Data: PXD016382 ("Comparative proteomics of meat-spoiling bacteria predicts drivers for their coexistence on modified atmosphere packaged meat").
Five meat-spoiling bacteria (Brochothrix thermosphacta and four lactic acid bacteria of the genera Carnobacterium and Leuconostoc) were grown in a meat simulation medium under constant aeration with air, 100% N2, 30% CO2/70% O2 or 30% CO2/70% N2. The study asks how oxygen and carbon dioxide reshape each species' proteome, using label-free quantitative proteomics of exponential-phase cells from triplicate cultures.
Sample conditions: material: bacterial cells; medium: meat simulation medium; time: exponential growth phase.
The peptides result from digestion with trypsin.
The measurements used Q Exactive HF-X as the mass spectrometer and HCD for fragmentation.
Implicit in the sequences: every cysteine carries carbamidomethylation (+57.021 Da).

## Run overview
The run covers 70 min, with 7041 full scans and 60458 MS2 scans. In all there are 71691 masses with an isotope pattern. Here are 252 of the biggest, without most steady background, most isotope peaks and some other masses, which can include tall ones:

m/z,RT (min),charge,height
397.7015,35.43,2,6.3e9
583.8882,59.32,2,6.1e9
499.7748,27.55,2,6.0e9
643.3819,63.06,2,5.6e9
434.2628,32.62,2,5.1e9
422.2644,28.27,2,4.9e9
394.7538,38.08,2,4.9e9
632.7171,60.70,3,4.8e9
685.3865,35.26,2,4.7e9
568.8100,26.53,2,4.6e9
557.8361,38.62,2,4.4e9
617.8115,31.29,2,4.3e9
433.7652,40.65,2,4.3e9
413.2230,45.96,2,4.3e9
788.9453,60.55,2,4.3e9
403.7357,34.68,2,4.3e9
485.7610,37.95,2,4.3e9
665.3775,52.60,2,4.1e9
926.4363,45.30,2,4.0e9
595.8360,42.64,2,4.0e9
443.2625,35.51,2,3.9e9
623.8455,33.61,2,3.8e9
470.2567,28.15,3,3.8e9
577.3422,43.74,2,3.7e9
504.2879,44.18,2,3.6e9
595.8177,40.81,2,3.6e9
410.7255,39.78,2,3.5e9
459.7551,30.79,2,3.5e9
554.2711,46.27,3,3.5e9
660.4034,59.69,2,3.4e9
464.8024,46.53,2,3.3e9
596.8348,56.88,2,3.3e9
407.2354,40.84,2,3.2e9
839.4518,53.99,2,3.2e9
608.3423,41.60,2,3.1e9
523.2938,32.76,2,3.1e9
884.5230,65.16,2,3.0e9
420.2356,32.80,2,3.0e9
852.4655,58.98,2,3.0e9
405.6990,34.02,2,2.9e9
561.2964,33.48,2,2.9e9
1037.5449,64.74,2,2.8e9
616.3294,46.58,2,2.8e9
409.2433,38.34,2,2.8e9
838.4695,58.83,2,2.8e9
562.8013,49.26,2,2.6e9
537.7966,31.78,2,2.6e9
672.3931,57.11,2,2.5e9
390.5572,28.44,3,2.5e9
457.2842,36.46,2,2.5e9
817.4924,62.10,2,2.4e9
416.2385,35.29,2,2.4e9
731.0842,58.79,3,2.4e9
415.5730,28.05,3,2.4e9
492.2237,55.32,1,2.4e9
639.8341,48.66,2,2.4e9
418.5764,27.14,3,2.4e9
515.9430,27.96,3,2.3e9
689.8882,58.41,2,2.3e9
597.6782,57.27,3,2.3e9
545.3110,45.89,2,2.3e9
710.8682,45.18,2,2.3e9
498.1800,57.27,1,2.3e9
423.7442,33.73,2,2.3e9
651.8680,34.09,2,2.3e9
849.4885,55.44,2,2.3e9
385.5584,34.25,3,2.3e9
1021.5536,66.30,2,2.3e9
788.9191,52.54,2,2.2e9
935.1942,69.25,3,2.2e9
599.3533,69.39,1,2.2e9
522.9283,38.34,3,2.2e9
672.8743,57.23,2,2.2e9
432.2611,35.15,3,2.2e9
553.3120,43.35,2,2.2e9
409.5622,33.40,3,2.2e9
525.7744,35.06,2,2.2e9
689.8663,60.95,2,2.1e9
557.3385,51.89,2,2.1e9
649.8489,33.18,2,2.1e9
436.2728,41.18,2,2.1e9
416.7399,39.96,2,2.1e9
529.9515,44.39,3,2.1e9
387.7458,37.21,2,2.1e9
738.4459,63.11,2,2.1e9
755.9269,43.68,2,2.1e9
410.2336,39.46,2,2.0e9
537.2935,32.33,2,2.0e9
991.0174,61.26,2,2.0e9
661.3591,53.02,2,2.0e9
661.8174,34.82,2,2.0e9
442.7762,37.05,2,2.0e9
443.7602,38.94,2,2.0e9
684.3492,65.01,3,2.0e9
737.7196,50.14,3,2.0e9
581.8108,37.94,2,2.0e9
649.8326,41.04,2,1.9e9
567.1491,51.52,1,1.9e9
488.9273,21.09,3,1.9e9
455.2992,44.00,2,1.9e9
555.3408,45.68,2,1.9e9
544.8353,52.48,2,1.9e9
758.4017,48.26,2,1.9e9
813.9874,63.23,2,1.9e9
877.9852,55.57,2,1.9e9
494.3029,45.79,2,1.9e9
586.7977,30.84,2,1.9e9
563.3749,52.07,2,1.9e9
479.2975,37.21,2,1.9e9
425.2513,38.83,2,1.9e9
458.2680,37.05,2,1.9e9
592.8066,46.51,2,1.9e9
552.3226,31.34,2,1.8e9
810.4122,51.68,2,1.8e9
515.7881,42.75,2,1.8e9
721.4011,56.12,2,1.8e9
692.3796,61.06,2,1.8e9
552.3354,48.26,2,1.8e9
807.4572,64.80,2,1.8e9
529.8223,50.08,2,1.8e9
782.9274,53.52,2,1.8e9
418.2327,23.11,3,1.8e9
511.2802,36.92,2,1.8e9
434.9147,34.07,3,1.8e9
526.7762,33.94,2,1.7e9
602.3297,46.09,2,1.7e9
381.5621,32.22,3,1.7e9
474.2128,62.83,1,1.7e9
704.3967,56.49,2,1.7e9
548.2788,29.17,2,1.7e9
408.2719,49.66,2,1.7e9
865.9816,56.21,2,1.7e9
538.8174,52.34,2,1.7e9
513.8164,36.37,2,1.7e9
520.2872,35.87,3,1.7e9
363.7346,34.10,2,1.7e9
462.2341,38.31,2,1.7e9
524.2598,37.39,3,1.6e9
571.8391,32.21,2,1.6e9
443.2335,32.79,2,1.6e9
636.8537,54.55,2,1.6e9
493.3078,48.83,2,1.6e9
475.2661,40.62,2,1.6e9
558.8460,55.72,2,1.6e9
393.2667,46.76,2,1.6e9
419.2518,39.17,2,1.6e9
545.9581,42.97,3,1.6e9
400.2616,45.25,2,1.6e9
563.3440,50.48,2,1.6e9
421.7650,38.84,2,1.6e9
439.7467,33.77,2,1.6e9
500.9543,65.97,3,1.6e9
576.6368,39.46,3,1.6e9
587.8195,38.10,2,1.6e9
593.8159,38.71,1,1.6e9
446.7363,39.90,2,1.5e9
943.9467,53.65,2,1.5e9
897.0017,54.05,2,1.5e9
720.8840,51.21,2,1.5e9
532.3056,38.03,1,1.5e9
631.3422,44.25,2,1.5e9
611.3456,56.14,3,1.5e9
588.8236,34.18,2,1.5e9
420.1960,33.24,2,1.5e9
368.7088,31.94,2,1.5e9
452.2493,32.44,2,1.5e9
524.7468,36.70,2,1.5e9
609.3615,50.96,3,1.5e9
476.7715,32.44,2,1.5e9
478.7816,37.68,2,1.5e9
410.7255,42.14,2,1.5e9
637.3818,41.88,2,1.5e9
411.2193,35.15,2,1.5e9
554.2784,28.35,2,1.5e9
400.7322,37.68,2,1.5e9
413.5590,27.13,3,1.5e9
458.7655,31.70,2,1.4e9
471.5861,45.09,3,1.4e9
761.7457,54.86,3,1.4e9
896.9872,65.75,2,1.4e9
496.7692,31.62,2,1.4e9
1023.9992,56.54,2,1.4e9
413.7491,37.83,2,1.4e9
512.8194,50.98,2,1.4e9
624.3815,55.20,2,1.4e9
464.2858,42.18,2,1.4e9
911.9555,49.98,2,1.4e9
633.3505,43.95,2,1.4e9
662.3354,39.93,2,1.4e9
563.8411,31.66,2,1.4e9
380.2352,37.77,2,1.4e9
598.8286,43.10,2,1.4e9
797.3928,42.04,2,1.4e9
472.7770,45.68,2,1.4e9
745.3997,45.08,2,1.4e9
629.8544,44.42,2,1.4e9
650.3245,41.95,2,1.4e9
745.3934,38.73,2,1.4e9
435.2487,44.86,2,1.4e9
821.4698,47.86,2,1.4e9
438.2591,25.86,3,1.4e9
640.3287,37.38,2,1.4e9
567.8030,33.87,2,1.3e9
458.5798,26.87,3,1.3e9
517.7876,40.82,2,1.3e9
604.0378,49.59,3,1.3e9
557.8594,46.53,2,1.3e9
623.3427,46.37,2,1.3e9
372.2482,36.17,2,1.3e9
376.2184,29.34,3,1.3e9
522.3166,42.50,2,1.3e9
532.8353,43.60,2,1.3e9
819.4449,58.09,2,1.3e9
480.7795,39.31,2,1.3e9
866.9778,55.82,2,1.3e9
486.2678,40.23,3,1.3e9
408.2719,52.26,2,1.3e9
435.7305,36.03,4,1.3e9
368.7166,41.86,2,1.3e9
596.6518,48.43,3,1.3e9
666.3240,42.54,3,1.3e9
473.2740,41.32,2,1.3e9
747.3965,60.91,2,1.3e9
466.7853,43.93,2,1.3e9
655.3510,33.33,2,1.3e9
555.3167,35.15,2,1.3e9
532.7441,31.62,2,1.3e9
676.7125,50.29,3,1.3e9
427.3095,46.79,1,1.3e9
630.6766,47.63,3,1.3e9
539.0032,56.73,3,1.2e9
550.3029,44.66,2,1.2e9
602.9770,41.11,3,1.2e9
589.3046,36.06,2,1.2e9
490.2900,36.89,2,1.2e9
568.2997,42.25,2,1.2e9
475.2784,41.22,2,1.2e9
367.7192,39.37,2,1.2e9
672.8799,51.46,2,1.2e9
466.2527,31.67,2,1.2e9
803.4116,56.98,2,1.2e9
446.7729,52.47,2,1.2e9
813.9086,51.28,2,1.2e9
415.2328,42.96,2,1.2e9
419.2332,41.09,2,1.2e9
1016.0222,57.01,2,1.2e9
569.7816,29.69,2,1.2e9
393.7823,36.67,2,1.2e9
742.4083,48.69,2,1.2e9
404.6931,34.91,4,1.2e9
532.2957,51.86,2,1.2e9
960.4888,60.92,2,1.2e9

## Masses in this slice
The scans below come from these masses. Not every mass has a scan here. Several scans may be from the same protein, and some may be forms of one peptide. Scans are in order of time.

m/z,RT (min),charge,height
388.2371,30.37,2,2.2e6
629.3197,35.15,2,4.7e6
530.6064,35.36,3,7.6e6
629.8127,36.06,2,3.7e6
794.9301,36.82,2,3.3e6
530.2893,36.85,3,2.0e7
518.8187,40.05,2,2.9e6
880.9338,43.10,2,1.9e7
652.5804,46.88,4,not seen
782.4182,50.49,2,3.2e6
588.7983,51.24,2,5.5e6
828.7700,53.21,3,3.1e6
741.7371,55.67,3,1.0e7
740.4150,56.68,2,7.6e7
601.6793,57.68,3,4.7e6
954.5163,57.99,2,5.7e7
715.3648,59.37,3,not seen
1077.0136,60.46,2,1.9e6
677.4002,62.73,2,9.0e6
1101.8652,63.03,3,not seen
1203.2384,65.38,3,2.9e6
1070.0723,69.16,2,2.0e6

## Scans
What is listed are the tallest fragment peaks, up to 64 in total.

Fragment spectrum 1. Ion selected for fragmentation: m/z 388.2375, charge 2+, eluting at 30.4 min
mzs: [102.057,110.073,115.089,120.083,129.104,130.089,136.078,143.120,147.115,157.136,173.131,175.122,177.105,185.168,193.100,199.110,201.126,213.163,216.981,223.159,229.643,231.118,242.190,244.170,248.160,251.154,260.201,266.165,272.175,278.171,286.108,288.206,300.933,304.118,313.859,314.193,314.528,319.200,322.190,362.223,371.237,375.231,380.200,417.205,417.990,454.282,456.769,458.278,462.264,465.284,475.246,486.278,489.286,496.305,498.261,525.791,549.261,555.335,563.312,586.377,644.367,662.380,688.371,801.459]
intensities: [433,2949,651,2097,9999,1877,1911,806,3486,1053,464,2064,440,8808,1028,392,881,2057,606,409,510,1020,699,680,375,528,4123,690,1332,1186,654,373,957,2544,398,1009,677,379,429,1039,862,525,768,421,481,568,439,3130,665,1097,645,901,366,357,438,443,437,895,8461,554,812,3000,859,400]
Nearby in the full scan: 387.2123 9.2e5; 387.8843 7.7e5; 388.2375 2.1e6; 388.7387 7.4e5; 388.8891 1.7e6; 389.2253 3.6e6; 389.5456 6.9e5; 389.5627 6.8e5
Peak identities:
147.115 y1
260.201 y2
375.231 y3
462.264 y4
563.312 y5
662.380 y6
213.163 b2
129.104 y1-18
130.089 y1-17
242.190 y2-18
644.367 y6-18
498.261 b5-18
185.168 a2
286.108 int. TSD-18
304.118 int. TSD
417.205 int. TSDI
Proposed peptides:
1) IVTSDIK	high, 99%

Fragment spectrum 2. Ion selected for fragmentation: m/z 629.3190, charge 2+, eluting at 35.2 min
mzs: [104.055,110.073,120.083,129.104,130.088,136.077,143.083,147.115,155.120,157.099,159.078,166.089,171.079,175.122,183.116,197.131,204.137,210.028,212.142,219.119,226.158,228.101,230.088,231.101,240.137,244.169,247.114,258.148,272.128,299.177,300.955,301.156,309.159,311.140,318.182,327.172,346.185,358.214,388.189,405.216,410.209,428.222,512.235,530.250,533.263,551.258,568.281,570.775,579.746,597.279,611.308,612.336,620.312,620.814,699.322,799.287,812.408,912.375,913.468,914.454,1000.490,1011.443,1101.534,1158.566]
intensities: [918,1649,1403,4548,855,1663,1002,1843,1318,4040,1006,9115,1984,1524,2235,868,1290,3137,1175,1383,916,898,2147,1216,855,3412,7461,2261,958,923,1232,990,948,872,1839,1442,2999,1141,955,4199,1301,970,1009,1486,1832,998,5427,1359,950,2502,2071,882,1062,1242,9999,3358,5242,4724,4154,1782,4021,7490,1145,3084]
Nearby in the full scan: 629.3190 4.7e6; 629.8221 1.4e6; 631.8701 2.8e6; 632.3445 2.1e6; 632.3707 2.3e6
Peak identities:
147.115 y1
204.137 y2
318.182 y3
405.216 y4
568.281 y5
699.322 y6
812.408 y7
1000.490 y9
1101.534 y10
1158.566 y11
157.099 b2
258.148 b3
130.088 y1-17
301.156 y3-17
388.189 y4-17
551.258 y5-17
570.775 y11-18^2+
240.137 b3-18
327.172 b4-18
428.222 b5-18
129.104 a2
620.312 p-18^2+
159.078 int. GT
346.185 int. TIM
104.055 immonium M
136.077 immonium Y
620.814 p-18^2+ M+1
Proposed peptides:
1) VGTSTIMYSNGK	high, 99%

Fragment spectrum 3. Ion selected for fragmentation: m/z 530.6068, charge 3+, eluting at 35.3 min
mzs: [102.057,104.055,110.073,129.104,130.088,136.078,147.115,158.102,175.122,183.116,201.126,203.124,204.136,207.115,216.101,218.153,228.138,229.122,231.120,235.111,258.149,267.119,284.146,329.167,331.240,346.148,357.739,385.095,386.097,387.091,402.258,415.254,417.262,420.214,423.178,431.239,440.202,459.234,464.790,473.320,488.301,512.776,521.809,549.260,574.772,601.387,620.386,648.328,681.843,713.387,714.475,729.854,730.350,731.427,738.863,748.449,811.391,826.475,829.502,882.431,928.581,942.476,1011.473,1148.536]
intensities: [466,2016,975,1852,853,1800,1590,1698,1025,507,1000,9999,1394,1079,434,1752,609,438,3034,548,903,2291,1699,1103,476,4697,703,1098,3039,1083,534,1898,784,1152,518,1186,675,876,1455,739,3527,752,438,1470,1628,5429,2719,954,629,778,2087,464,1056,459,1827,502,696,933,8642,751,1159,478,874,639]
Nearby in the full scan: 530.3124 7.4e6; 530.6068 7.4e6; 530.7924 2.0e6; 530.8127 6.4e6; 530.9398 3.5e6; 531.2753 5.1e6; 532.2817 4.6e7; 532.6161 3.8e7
Peak identities:
147.115 y1
204.136 y2
420.214 y4
549.260 y5
648.328 y6
811.391 y7
882.431 y8
1011.473 y9
1148.536 y10
574.772 y10^2+
681.843 y12^2+
738.863 y13^2+
228.138 b2
942.476 b8
129.104 y1-18
130.088 y1-17
729.854 y13-18^2+
730.350 y13-17^2+
102.057 immonium E
110.073 immonium H
136.078 immonium Y
Proposed peptides:
1) INTLHEAYVESEGK	high, 99%
Probable co-eluting peptide: MVDIIANKR (2+), giving y1 175.122, b2 231.120, b3 346.148, y3 417.262, b4 459.234, y4 488.301, y5 601.387, y6 714.475, y7 829.502

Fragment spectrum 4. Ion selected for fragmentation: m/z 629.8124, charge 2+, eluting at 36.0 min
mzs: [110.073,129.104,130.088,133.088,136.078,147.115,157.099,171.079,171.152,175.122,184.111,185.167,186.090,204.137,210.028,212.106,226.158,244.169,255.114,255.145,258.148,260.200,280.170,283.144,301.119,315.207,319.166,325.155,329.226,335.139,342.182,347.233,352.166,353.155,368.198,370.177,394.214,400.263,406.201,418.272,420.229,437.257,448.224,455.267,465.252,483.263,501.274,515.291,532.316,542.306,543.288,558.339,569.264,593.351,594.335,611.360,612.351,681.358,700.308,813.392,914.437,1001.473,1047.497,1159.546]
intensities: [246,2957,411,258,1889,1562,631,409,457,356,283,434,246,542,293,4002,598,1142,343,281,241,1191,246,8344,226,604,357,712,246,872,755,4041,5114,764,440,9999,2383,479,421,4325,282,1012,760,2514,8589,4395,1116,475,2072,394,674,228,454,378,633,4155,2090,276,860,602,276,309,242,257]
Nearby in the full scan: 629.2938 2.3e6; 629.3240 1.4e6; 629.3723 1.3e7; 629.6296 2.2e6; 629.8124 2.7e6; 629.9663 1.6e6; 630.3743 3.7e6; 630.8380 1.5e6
Relative to scan 2, the neutral mass is about 0.99 Da heavier. The peaks in common include that scan's b2, b3, y1 and y2. Moved by the same mass: that scan's y3 to 319.166, y4 to 406.201, y5 to 569.264, y6 to 700.308, y7 to 813.392.
Peak identities:
147.115 y1
204.137 y2
319.166 y3
406.201 y4
569.264 y5
700.308 y6
813.392 y7
914.437 y8
1001.473 y9
1159.546 y11
157.099 b2
258.148 b3
130.088 y1-17
129.104 a2
136.078 immonium Y
Proposed peptides:
1) VGTSTIMYSN[Deamidated]GK	fairly high, 90%

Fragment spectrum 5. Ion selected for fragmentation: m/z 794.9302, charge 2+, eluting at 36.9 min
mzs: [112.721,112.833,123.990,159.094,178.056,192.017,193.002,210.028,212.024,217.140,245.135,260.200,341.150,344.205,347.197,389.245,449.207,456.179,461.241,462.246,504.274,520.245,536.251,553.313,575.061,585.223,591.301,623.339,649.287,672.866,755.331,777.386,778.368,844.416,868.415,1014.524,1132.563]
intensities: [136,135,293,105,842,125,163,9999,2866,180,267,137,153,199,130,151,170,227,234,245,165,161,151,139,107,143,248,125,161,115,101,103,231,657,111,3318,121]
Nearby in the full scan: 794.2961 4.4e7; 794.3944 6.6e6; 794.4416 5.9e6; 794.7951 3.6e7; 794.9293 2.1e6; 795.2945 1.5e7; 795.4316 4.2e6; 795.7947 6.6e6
Peak identities:
591.301 y5
1132.563 y10
672.866 y12^2+
245.135 b2
344.205 b3
217.140 a2
Proposed peptides:
1) MIVLNNGQKPMSTR	fairly high, 90%

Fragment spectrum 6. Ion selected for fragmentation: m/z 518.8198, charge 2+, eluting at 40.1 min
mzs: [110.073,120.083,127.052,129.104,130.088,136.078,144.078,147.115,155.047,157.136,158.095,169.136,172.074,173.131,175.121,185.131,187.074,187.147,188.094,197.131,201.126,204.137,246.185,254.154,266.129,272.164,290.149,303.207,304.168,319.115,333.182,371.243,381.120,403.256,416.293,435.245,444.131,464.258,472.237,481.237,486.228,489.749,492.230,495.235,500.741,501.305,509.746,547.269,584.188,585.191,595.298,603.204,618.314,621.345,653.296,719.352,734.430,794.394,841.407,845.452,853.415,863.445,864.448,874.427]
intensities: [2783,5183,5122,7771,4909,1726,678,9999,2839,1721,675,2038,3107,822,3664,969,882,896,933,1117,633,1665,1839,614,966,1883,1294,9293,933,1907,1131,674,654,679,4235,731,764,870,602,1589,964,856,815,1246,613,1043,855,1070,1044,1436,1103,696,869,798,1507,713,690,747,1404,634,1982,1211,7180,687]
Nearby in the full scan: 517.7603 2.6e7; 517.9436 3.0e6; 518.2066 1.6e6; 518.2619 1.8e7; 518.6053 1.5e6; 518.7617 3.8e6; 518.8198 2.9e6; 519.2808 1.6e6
Peak identities:
147.115 y1
204.137 y2
303.207 y3
416.293 y4
266.129 b2
621.345 b5
734.430 b6
129.104 y1-18
130.088 y1-17
110.073 immonium H
Proposed peptides:
1) HQIEILVGK	high, 99%

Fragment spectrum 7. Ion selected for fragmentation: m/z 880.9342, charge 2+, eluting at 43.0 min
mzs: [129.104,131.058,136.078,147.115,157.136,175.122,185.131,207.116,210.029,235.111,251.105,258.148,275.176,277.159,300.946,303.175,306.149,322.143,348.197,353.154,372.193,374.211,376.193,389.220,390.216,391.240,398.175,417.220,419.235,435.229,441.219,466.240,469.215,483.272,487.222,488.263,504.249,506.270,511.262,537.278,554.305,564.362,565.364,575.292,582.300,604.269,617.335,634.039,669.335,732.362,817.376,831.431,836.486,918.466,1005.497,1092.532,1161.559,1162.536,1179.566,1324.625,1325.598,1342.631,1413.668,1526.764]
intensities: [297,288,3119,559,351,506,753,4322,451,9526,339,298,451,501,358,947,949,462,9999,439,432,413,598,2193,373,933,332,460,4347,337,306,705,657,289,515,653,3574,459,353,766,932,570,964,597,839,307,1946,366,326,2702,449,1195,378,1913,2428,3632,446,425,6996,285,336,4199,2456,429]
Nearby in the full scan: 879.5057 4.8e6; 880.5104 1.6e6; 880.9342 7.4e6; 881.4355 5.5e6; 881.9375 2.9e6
Peak identities:
147.115 y1
275.176 y2
389.220 y3
504.249 y4
617.335 y5
732.362 y6
831.431 y7
918.466 y8
1005.497 y9
1092.532 y10
1179.566 y11
1342.631 y12
1413.668 y13
1526.764 y14
235.111 b2
348.197 b3
419.235 b4
582.300 b5
669.335 b6
129.104 y1-18
258.148 y2-17
372.193 y3-17
487.222 y4-17
1161.559 y11-18
1162.536 y11-17
1324.625 y12-18
1325.598 y12-17
207.116 a2
391.240 a4
554.305 a5
157.136 int. LA-28
185.131 int. LA
251.105 int. YS
277.159 int. YL
322.143 int. AYS
435.229 int. LAYS
511.262 int. YLAY
136.078 immonium Y
Proposed peptides:
1) AYLAYSSSSVDIDNQK	high, 99%

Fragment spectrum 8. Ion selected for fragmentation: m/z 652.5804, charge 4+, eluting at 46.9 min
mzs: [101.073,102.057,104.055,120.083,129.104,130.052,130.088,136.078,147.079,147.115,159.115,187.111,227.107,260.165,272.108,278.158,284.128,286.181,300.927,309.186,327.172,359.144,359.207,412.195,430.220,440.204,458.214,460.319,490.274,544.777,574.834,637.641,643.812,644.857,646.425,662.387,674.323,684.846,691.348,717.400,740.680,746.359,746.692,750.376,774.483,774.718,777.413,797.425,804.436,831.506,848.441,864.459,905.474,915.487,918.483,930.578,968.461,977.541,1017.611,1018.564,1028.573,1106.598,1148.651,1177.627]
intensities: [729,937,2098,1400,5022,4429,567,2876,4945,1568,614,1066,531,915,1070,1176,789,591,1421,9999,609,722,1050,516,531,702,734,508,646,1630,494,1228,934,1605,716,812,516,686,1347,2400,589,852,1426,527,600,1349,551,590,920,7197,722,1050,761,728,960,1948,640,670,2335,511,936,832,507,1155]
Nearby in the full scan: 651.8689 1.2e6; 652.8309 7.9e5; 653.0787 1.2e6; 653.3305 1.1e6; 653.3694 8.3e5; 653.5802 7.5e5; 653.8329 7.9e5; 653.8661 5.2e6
Peak identities: no ion series assigned
Proposed peptides: no confident match

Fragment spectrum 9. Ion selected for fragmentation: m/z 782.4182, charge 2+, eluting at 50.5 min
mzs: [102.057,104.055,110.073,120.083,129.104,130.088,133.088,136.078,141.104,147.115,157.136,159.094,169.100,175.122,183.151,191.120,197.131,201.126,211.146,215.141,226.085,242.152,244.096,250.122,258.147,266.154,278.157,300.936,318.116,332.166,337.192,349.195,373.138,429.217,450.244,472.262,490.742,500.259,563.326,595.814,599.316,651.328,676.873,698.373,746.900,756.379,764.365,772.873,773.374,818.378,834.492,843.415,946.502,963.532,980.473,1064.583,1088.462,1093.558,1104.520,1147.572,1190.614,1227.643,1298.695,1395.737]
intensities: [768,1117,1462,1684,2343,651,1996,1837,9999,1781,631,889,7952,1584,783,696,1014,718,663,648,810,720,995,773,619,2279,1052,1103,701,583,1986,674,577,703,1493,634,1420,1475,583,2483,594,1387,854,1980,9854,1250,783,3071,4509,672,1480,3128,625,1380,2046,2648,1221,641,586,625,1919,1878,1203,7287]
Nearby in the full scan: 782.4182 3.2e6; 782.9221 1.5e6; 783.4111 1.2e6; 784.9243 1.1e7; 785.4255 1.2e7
Peak identities:
147.115 y1
278.157 y2
349.195 y3
450.244 y4
563.326 y5
834.492 y8
963.532 y9
1064.583 y10
1227.643 y11
1298.695 y12
1395.737 y13
698.373 y13^2+
746.900 y14^2+
169.100 b2
266.154 b3
337.192 b4
500.259 b5
129.104 y1-18
130.088 y1-17
332.166 y3-17
946.502 y9-17
141.104 a2
472.262 a5
197.131 int. TL-18
215.141 int. TL
429.217 int. PPAY
102.057 immonium E
104.055 immonium M
136.078 immonium Y
Proposed peptides:
1) APPAYTEGTLITAMK	high, 99%

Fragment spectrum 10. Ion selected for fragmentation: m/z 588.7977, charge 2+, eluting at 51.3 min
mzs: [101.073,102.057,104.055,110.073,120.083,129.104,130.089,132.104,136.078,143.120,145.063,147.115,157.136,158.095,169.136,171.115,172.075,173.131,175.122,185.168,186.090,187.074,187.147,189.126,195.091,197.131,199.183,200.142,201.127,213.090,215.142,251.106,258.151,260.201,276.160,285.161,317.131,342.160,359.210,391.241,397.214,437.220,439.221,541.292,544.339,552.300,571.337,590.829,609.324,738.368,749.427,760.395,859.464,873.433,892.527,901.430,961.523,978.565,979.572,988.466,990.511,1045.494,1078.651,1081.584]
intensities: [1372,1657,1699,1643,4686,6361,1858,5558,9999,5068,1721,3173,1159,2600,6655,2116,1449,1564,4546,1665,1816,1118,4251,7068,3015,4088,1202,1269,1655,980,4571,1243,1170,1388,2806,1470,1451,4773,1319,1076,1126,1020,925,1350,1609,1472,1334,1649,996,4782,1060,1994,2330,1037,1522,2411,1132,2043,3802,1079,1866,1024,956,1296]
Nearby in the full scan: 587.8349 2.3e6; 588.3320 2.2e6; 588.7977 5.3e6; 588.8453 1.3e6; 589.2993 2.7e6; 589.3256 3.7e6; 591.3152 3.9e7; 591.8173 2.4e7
Peak identities:
132.104 y1
189.126 y2
276.160 y3
439.221 y4
195.091 b2
342.160 b3
552.300 b5
609.324 b6
738.368 b7
901.430 b8
988.466 b9
1045.494 b10
171.115 y2-18
258.151 y3-18
873.433 a8
397.214 int. PIGE
102.057 immonium E
110.073 immonium H
120.083 immonium F
136.078 immonium Y
Proposed peptides:
1) GHFPIGEYSGL	high, 99%
Probable co-eluting peptide: NAMVDDLLER (2+), giving y1 175.122, b2 186.090, b3 317.131, y6 760.395, y7 859.464, y8 990.511

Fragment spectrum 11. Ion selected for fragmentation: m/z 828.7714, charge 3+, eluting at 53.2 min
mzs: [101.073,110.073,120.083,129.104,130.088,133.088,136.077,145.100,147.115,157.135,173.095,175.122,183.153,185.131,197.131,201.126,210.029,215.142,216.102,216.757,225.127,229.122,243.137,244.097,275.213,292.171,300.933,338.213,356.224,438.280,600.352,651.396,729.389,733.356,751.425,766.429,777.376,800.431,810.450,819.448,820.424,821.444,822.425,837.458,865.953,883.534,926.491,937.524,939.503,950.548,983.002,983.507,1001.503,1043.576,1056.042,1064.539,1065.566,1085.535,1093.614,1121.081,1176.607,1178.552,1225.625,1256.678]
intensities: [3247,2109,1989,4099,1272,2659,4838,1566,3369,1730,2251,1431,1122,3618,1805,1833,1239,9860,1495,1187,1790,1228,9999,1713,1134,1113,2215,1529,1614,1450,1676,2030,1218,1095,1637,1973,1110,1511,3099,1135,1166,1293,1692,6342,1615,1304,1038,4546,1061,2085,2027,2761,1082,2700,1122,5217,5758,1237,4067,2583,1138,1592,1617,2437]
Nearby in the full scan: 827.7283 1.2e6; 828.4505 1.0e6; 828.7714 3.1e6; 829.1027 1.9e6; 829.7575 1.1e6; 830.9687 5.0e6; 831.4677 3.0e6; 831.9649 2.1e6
Peak identities:
147.115 y1
275.213 y2
438.280 y3
651.396 y5
766.429 y6
837.458 y7
950.548 y8
1065.566 y9
865.953 y15^2+
983.002 y17^2+
1064.539 y18^2+
1121.081 y19^2+
243.137 b2
356.224 b3
129.104 y1-18
130.088 y1-17
819.448 y7-18
820.424 y7-17
1176.607 y10-17
225.127 b2-18
338.213 b3-18
215.142 a2
822.425 p-18^3+
157.135 int. IA-28
185.131 int. IA
201.126 int. LS
216.102 int. QD-28
229.122 int. DI
244.097 int. QD
292.171 int. YK
101.073 immonium Q
110.073 immonium H
120.083 immonium F
136.077 immonium Y
983.507 y17^2+ M+1
Proposed peptides:
1) ELIYSFHELSAQDIADNVYKK picked at isotope +1	fairly high, 90%

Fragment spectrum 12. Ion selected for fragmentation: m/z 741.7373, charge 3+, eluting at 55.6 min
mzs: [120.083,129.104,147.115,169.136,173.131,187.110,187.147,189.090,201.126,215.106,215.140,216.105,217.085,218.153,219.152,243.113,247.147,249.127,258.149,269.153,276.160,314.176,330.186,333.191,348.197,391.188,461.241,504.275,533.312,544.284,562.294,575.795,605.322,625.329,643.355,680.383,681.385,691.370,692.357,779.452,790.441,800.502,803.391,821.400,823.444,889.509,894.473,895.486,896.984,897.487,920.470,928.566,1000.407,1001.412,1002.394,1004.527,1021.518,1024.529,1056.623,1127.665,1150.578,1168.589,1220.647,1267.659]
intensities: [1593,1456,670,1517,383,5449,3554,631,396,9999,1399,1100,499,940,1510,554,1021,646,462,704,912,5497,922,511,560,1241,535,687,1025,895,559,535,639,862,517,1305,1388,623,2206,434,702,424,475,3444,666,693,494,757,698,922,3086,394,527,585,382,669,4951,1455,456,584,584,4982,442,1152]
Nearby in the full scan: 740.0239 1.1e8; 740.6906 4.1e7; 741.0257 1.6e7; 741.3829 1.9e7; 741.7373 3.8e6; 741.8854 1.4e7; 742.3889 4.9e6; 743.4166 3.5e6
Peak identities:
147.115 y1
218.153 y2
691.370 y6
790.441 y7
889.509 y8
823.444 y15^2+
896.984 y16^2+
1004.527 y18^2+
215.140 b2
129.104 y1-18
201.126 y2-17
187.147 a2
120.083 immonium F
897.487 y16^2+ M+1
Proposed peptides:
1) TLSQFGTELDQIVVTEKDAK picked at isotope +1	fairly high, 90%

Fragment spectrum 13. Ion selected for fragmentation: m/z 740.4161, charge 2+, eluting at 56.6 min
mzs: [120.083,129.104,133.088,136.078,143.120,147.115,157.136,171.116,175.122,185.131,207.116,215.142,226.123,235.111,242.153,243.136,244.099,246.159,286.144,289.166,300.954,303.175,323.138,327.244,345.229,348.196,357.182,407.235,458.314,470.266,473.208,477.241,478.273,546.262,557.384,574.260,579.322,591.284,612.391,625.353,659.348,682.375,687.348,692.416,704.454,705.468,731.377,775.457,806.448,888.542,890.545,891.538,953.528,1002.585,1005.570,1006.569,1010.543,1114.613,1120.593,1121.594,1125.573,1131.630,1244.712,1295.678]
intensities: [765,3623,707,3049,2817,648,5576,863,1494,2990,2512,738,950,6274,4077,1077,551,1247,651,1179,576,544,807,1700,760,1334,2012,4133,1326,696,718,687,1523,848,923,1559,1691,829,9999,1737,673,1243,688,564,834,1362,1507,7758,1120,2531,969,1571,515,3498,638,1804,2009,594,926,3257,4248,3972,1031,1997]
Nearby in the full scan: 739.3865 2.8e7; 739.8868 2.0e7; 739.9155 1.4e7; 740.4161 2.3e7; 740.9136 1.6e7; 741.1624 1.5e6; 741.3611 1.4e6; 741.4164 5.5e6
Peak identities:
175.122 y1
289.166 y2
612.391 y5
775.457 y6
888.542 y7
1002.585 y8
1131.630 y9
1244.712 y10
235.111 b2
348.196 b3
477.241 b4
591.284 b5
1114.613 y9-17
574.260 b5-17
687.348 b6-17
207.116 a2
157.136 int. AI-28
185.131 int. AI
215.142 int. IE-28
243.136 int. IE
357.182 int. IEN
470.266 int. IENL
136.078 immonium Y
Proposed peptides:
1) YAIENLYPLINR picked at isotope +1	high, 99%

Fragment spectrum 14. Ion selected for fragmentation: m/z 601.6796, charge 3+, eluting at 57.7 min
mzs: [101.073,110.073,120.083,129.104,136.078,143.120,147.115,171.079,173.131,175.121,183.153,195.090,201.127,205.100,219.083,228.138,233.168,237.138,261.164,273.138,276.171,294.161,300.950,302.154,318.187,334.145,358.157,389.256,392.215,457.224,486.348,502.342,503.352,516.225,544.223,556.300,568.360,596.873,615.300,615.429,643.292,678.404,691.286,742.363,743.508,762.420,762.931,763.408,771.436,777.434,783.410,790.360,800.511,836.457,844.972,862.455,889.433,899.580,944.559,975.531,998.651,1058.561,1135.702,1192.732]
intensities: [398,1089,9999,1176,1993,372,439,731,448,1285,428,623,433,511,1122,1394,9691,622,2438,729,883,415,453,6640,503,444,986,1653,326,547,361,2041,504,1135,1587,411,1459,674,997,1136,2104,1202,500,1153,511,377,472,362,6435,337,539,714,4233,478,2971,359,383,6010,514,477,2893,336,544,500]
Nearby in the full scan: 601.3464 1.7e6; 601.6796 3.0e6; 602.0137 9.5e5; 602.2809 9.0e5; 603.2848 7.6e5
Peak identities:
175.121 y1
276.171 y2
389.256 y3
502.342 y4
615.429 y5
800.511 y7
899.580 y8
998.651 y9
1135.702 y10
568.360 y10^2+
1192.732 y11
596.873 y11^2+
678.404 y12^2+
771.436 y14^2+
844.972 y15^2+
261.164 b2
318.187 b3
762.931 y14-17^2+
836.457 y15-17^2+
233.168 a2
195.090 int. GH
205.100 int. FG
237.138 int. HV
294.161 int. GHV
334.145 int. FGE
358.157 int. YGH
457.224 int. YGHV
101.073 immonium Q
110.073 immonium H
120.083 immonium F
136.078 immonium Y
Proposed peptides:
1) LFGEYGHVVGQILLTR picked at isotope +1	high, 99%

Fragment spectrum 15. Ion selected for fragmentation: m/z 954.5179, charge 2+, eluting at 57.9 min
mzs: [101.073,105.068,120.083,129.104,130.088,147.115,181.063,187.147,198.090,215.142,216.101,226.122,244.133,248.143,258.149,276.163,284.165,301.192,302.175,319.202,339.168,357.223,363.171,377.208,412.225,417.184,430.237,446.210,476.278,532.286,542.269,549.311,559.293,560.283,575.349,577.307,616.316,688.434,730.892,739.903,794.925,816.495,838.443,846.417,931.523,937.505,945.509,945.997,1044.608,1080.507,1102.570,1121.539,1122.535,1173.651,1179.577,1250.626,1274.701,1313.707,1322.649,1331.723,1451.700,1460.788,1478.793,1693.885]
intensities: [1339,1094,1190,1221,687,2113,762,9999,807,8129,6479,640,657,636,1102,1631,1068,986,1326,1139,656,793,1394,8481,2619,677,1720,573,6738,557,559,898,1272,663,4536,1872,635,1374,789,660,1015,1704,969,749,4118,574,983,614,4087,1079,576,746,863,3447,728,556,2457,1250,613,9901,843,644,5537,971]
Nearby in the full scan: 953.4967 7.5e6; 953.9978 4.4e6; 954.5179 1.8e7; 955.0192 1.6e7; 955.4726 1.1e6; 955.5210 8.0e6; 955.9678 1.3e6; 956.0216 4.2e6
Peak identities:
147.115 y1
276.163 y2
377.208 y3
476.278 y4
575.349 y5
688.434 y6
816.495 y7
931.523 y8
1044.608 y9
1173.651 y10
1274.701 y11
1331.723 y12
1478.793 y13
739.903 y13^2+
1693.885 y15
215.142 b2
302.175 b3
430.237 b4
577.307 b5
129.104 y1-18
130.088 y1-17
258.149 y2-18
1313.707 y12-18
1460.788 y13-18
730.892 y13-18^2+
794.925 y14-18^2+
838.443 y15-18^2+
284.165 b3-18
412.225 b4-18
559.293 b5-18
560.283 b5-17
616.316 b6-18
846.417 b8-18
187.147 a2
549.311 a5
945.509 p-18^2+
945.997 p-17^2+
198.090 int. SQ-18
216.101 int. SQ
363.171 int. SQF
101.073 immonium Q
120.083 immonium F
Proposed peptides:
1) TLSQFGTELDQIVVTEK	high, 99%

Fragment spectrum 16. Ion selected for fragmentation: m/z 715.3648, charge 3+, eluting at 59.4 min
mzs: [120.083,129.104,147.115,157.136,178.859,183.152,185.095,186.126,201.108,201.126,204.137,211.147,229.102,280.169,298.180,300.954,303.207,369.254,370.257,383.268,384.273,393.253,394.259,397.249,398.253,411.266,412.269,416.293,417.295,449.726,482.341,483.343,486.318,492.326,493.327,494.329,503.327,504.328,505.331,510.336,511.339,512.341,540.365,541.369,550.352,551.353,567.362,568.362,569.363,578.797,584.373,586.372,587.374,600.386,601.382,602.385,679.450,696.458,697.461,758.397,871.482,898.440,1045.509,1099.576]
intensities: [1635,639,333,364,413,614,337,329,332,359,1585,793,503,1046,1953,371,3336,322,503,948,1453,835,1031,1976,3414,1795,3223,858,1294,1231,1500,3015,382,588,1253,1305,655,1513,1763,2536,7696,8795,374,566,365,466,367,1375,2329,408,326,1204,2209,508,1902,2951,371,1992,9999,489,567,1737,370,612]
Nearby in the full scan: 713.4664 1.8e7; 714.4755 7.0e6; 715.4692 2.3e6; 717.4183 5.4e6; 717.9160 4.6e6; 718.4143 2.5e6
Peak identities:
147.115 y1
898.440 y7
449.726 y7^2+
1045.509 y8
758.397 b6
871.482 b7
1099.576 b9
129.104 y1-18
120.083 immonium F
Proposed peptides:
1) KWSLNELPMFPESYQFK	fairly high, 90%

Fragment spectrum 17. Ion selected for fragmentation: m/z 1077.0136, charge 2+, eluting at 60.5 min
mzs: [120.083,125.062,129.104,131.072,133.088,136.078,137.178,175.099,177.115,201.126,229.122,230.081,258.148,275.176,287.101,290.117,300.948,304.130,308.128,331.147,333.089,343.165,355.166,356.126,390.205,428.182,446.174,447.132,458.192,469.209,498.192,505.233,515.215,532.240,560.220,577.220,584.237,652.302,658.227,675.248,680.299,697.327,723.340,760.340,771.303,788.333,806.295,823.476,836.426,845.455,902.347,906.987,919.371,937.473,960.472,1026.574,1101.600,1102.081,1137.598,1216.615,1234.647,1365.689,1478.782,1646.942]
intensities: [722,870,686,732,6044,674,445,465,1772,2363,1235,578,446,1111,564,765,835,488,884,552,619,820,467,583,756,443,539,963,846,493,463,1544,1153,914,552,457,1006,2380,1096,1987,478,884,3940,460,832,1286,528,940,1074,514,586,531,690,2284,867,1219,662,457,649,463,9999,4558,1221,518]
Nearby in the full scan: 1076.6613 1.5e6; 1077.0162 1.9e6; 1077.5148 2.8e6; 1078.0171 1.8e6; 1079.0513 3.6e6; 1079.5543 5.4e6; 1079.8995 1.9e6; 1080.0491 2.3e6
Peak identities:
275.176 y2
390.205 y3
505.233 y4
652.302 y5
723.340 y6
836.426 y7
937.473 y8
1137.598 y10
1234.647 y11
1365.689 y12
1478.782 y13
229.122 b2
343.165 b3
458.192 b4
515.215 b5
675.248 b6
788.333 b7
919.371 b8
129.104 y1-18
258.148 y2-17
498.192 b5-17
658.227 b6-17
771.303 b7-17
902.347 b8-17
201.126 a2
760.340 a7
230.081 int. ND
287.101 int. NDG
331.147 int. GCI
333.089 int. DGC
446.174 int. DGCI
447.132 int. NDGC
120.083 immonium F
Proposed peptides:
1) DINDGCIMPSITIAFDDQK	high, 99%

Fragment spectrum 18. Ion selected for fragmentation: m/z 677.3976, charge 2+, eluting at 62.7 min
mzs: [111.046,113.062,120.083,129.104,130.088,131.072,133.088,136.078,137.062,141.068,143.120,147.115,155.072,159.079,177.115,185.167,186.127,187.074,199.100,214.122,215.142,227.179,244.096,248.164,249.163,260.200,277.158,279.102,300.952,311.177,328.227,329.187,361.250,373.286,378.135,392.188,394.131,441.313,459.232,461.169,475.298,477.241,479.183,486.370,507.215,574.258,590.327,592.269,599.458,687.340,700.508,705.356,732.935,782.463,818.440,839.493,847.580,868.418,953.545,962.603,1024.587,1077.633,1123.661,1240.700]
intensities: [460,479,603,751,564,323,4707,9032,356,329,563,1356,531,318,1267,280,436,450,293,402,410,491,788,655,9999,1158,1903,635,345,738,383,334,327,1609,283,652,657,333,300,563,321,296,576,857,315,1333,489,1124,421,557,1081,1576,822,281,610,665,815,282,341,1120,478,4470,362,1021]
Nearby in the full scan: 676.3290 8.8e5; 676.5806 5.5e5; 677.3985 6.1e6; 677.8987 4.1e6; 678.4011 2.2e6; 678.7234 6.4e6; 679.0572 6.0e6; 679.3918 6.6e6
Peak identities:
147.115 y1
260.200 y2
373.286 y3
486.370 y4
599.458 y5
700.508 y6
847.580 y7
962.603 y8
1077.633 y9
1240.700 y10
277.158 b2
392.188 b3
507.215 b4
868.418 b7
129.104 y1-18
130.088 y1-17
249.163 a2
215.142 int. TL
227.179 int. LI
279.102 int. YD
328.227 int. TLI
378.135 int. DDF
394.131 int. YDD
441.313 int. TLII
475.298 int. FTLI
477.241 int. DFTL
479.183 int. DDFT
120.083 immonium F
136.078 immonium Y
Proposed peptides:
1) LYDDFTLIIIK	high, 99%

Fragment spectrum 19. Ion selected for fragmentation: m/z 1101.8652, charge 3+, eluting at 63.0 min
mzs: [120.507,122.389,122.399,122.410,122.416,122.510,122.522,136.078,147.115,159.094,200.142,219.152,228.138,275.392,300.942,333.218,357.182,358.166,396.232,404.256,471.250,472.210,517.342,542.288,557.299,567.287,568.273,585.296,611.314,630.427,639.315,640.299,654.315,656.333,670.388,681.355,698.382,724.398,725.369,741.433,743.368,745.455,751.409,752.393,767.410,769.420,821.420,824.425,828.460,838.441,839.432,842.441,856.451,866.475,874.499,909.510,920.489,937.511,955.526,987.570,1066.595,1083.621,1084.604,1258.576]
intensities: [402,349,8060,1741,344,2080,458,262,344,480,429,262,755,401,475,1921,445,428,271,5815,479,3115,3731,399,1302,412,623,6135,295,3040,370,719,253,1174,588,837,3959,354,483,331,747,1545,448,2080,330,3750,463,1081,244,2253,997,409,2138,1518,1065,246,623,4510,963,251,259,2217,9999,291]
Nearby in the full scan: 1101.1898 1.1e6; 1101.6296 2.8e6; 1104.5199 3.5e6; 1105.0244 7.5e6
Peak identities:
147.115 y1
1258.576 y10
219.152 a2
136.078 immonium Y
159.094 immonium W
Proposed peptides:
1) VFTYSSAGHEIGFWYNALDNEYQDLYAK picked at isotope +2	very low, 30%

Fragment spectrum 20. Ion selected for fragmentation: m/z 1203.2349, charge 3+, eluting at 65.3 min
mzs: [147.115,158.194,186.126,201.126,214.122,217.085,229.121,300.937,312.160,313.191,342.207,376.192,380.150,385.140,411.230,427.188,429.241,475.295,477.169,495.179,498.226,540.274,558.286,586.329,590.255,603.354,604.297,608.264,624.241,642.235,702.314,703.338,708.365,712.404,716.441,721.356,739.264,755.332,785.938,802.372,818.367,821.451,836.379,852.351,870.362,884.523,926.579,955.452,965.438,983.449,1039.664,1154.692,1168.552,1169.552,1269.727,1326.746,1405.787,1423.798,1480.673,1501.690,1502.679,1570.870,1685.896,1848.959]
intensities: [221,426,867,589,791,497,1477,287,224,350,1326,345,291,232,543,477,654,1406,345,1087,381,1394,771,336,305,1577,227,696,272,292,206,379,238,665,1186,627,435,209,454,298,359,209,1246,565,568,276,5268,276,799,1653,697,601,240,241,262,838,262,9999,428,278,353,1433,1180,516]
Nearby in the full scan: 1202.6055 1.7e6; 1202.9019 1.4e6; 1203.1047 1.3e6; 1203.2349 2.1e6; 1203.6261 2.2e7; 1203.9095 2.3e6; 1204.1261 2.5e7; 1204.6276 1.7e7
Peak identities: no ion series assigned
Proposed peptides: not identified

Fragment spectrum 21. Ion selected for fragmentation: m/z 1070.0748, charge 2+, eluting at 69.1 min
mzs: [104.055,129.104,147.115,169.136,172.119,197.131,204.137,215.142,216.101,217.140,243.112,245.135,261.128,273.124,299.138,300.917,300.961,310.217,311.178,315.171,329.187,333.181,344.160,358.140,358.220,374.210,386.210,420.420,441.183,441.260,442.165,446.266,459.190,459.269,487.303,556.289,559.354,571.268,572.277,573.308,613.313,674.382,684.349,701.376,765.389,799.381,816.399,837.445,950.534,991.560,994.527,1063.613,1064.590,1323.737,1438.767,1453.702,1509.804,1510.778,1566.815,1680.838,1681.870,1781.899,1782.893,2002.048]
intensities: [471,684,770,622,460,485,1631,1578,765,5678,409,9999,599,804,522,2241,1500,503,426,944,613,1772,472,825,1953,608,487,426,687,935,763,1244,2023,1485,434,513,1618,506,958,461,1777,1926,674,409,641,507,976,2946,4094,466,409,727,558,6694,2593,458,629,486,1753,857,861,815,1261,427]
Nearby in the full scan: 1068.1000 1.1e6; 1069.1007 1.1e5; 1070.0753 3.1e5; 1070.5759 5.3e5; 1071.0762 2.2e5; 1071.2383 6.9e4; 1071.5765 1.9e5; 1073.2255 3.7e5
Peak identities:
147.115 y1
204.137 y2
333.181 y3
446.266 y4
559.354 y5
674.382 y6
837.445 y7
950.534 y8
1063.613 y9
1323.737 y11
1438.767 y12
1509.804 y13
1566.815 y14
1781.899 y16
245.135 b2
358.220 b3
459.269 b4
573.308 b5
701.376 b7
816.399 b8
129.104 y1-18
315.171 y3-18
441.260 b4-18
556.289 b5-17
613.313 b6-17
684.349 b7-17
799.381 b8-17
217.140 a2
197.131 int. IT-18
215.142 int. IT
216.101 int. TN
243.112 int. NGA
261.128 int. PY
273.124 int. TNG
311.178 int. ITN-18
329.187 int. ITN
344.160 int. TNGA
358.140 int. NGAD
374.210 int. PYI
386.210 int. ITNG
765.389 int. PYILYD
104.055 immonium M
1782.893 y16 M+1
Proposed peptides:
1) MLITNGADPYILYDLLEGK	high, 99%

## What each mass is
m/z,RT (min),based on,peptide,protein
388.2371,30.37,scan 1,IVTSDIK,DUF262 domain-containing protein (A0A291KHV5)
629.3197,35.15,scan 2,VGTSTIMYSNGK,proB
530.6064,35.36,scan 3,INTLHEAYVESEGK,DUF262 domain-containing protein (A0A291KHV5)
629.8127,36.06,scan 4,VGTSTIMYSN[Deamidated]GK,proB
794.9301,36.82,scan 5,MIVLNNGQKPMSTR,DUF262 domain-containing protein (A0A291KHV5)
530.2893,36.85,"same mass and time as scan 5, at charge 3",MIVLNNGQKPMSTR,DUF262 domain-containing protein (A0A291KHV5)
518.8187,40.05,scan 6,HQIEILVGK,DUF262 domain-containing protein (A0A291KHV5)
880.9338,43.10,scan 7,AYLAYSSSSVDIDNQK,DUF262 domain-containing protein (A0A291KHV5)
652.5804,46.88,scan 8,no label,-
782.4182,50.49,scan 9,APPAYTEGTLITAMK,DNA topoisomerase (A0A1D2LZI6)
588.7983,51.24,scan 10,GHFPIGEYSGL,LysR family transcriptional regulator (A0A1D2KS96)
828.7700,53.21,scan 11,ELIYSFHELSAQDIADNVYKK picked at isotope +1,rsbU
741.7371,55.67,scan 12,TLSQFGTELDQIVVTEKDAK picked at isotope +1,DUF262 domain-containing protein (A0A291KHV5)
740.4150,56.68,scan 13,YAIENLYPLINR picked at isotope +1,DUF262 domain-containing protein (A0A291KHV5)
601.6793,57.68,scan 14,LFGEYGHVVGQILLTR picked at isotope +1,proB
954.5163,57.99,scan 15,TLSQFGTELDQIVVTEK,DUF262 domain-containing protein (A0A291KHV5)
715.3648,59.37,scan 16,KWSLNELPMFPESYQFK,DNA topoisomerase (A0A1D2LZI6)
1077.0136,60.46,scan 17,DINDGCIMPSITIAFDDQK,DUF262 domain-containing protein (A0A291KHV5)
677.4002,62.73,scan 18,LYDDFTLIIIK,rsbU
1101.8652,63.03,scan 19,VFTYSSAGHEIGFWYNALDNEYQDLYAK picked at isotope +2 (only a guess),"rsbU, if the peptide is right"
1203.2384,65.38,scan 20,no label,-
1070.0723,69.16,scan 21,MLITNGADPYILYDLLEGK,proB

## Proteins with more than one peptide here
- Scans 1, 3, 5, 6, 7, 12, 13, 15 and 17: 9 peptides of DUF262 domain-containing protein (CNY62_09885, A0A291KHV5). These scans cover residues 27-38, 57-75, 105-118, 142-184, 200-215 and 229-235 of its 351 residues.
- Scans 2, 4, 14 and 21: 3 peptides of Glutamate 5-kinase (proB, A0A1D2KX62). These scans cover residues 15-26, 94-109 and 239-257 of its 266 residues.
- Scans 9 and 16: 2 peptides of DNA topoisomerase (CNY62_01530, A0A1D2LZI6). These scans cover residues 65-81 and 479-493 of its 705 residues.
- Scans 11 and 18: 2 peptides of Serine phosphatase controls the activity of the piezosome (Stressosome) (rsbU, A0A2X0QPA6). These scans cover residues 294-314 and 323-333 of its 336 residues. Scan 19 may belong here too.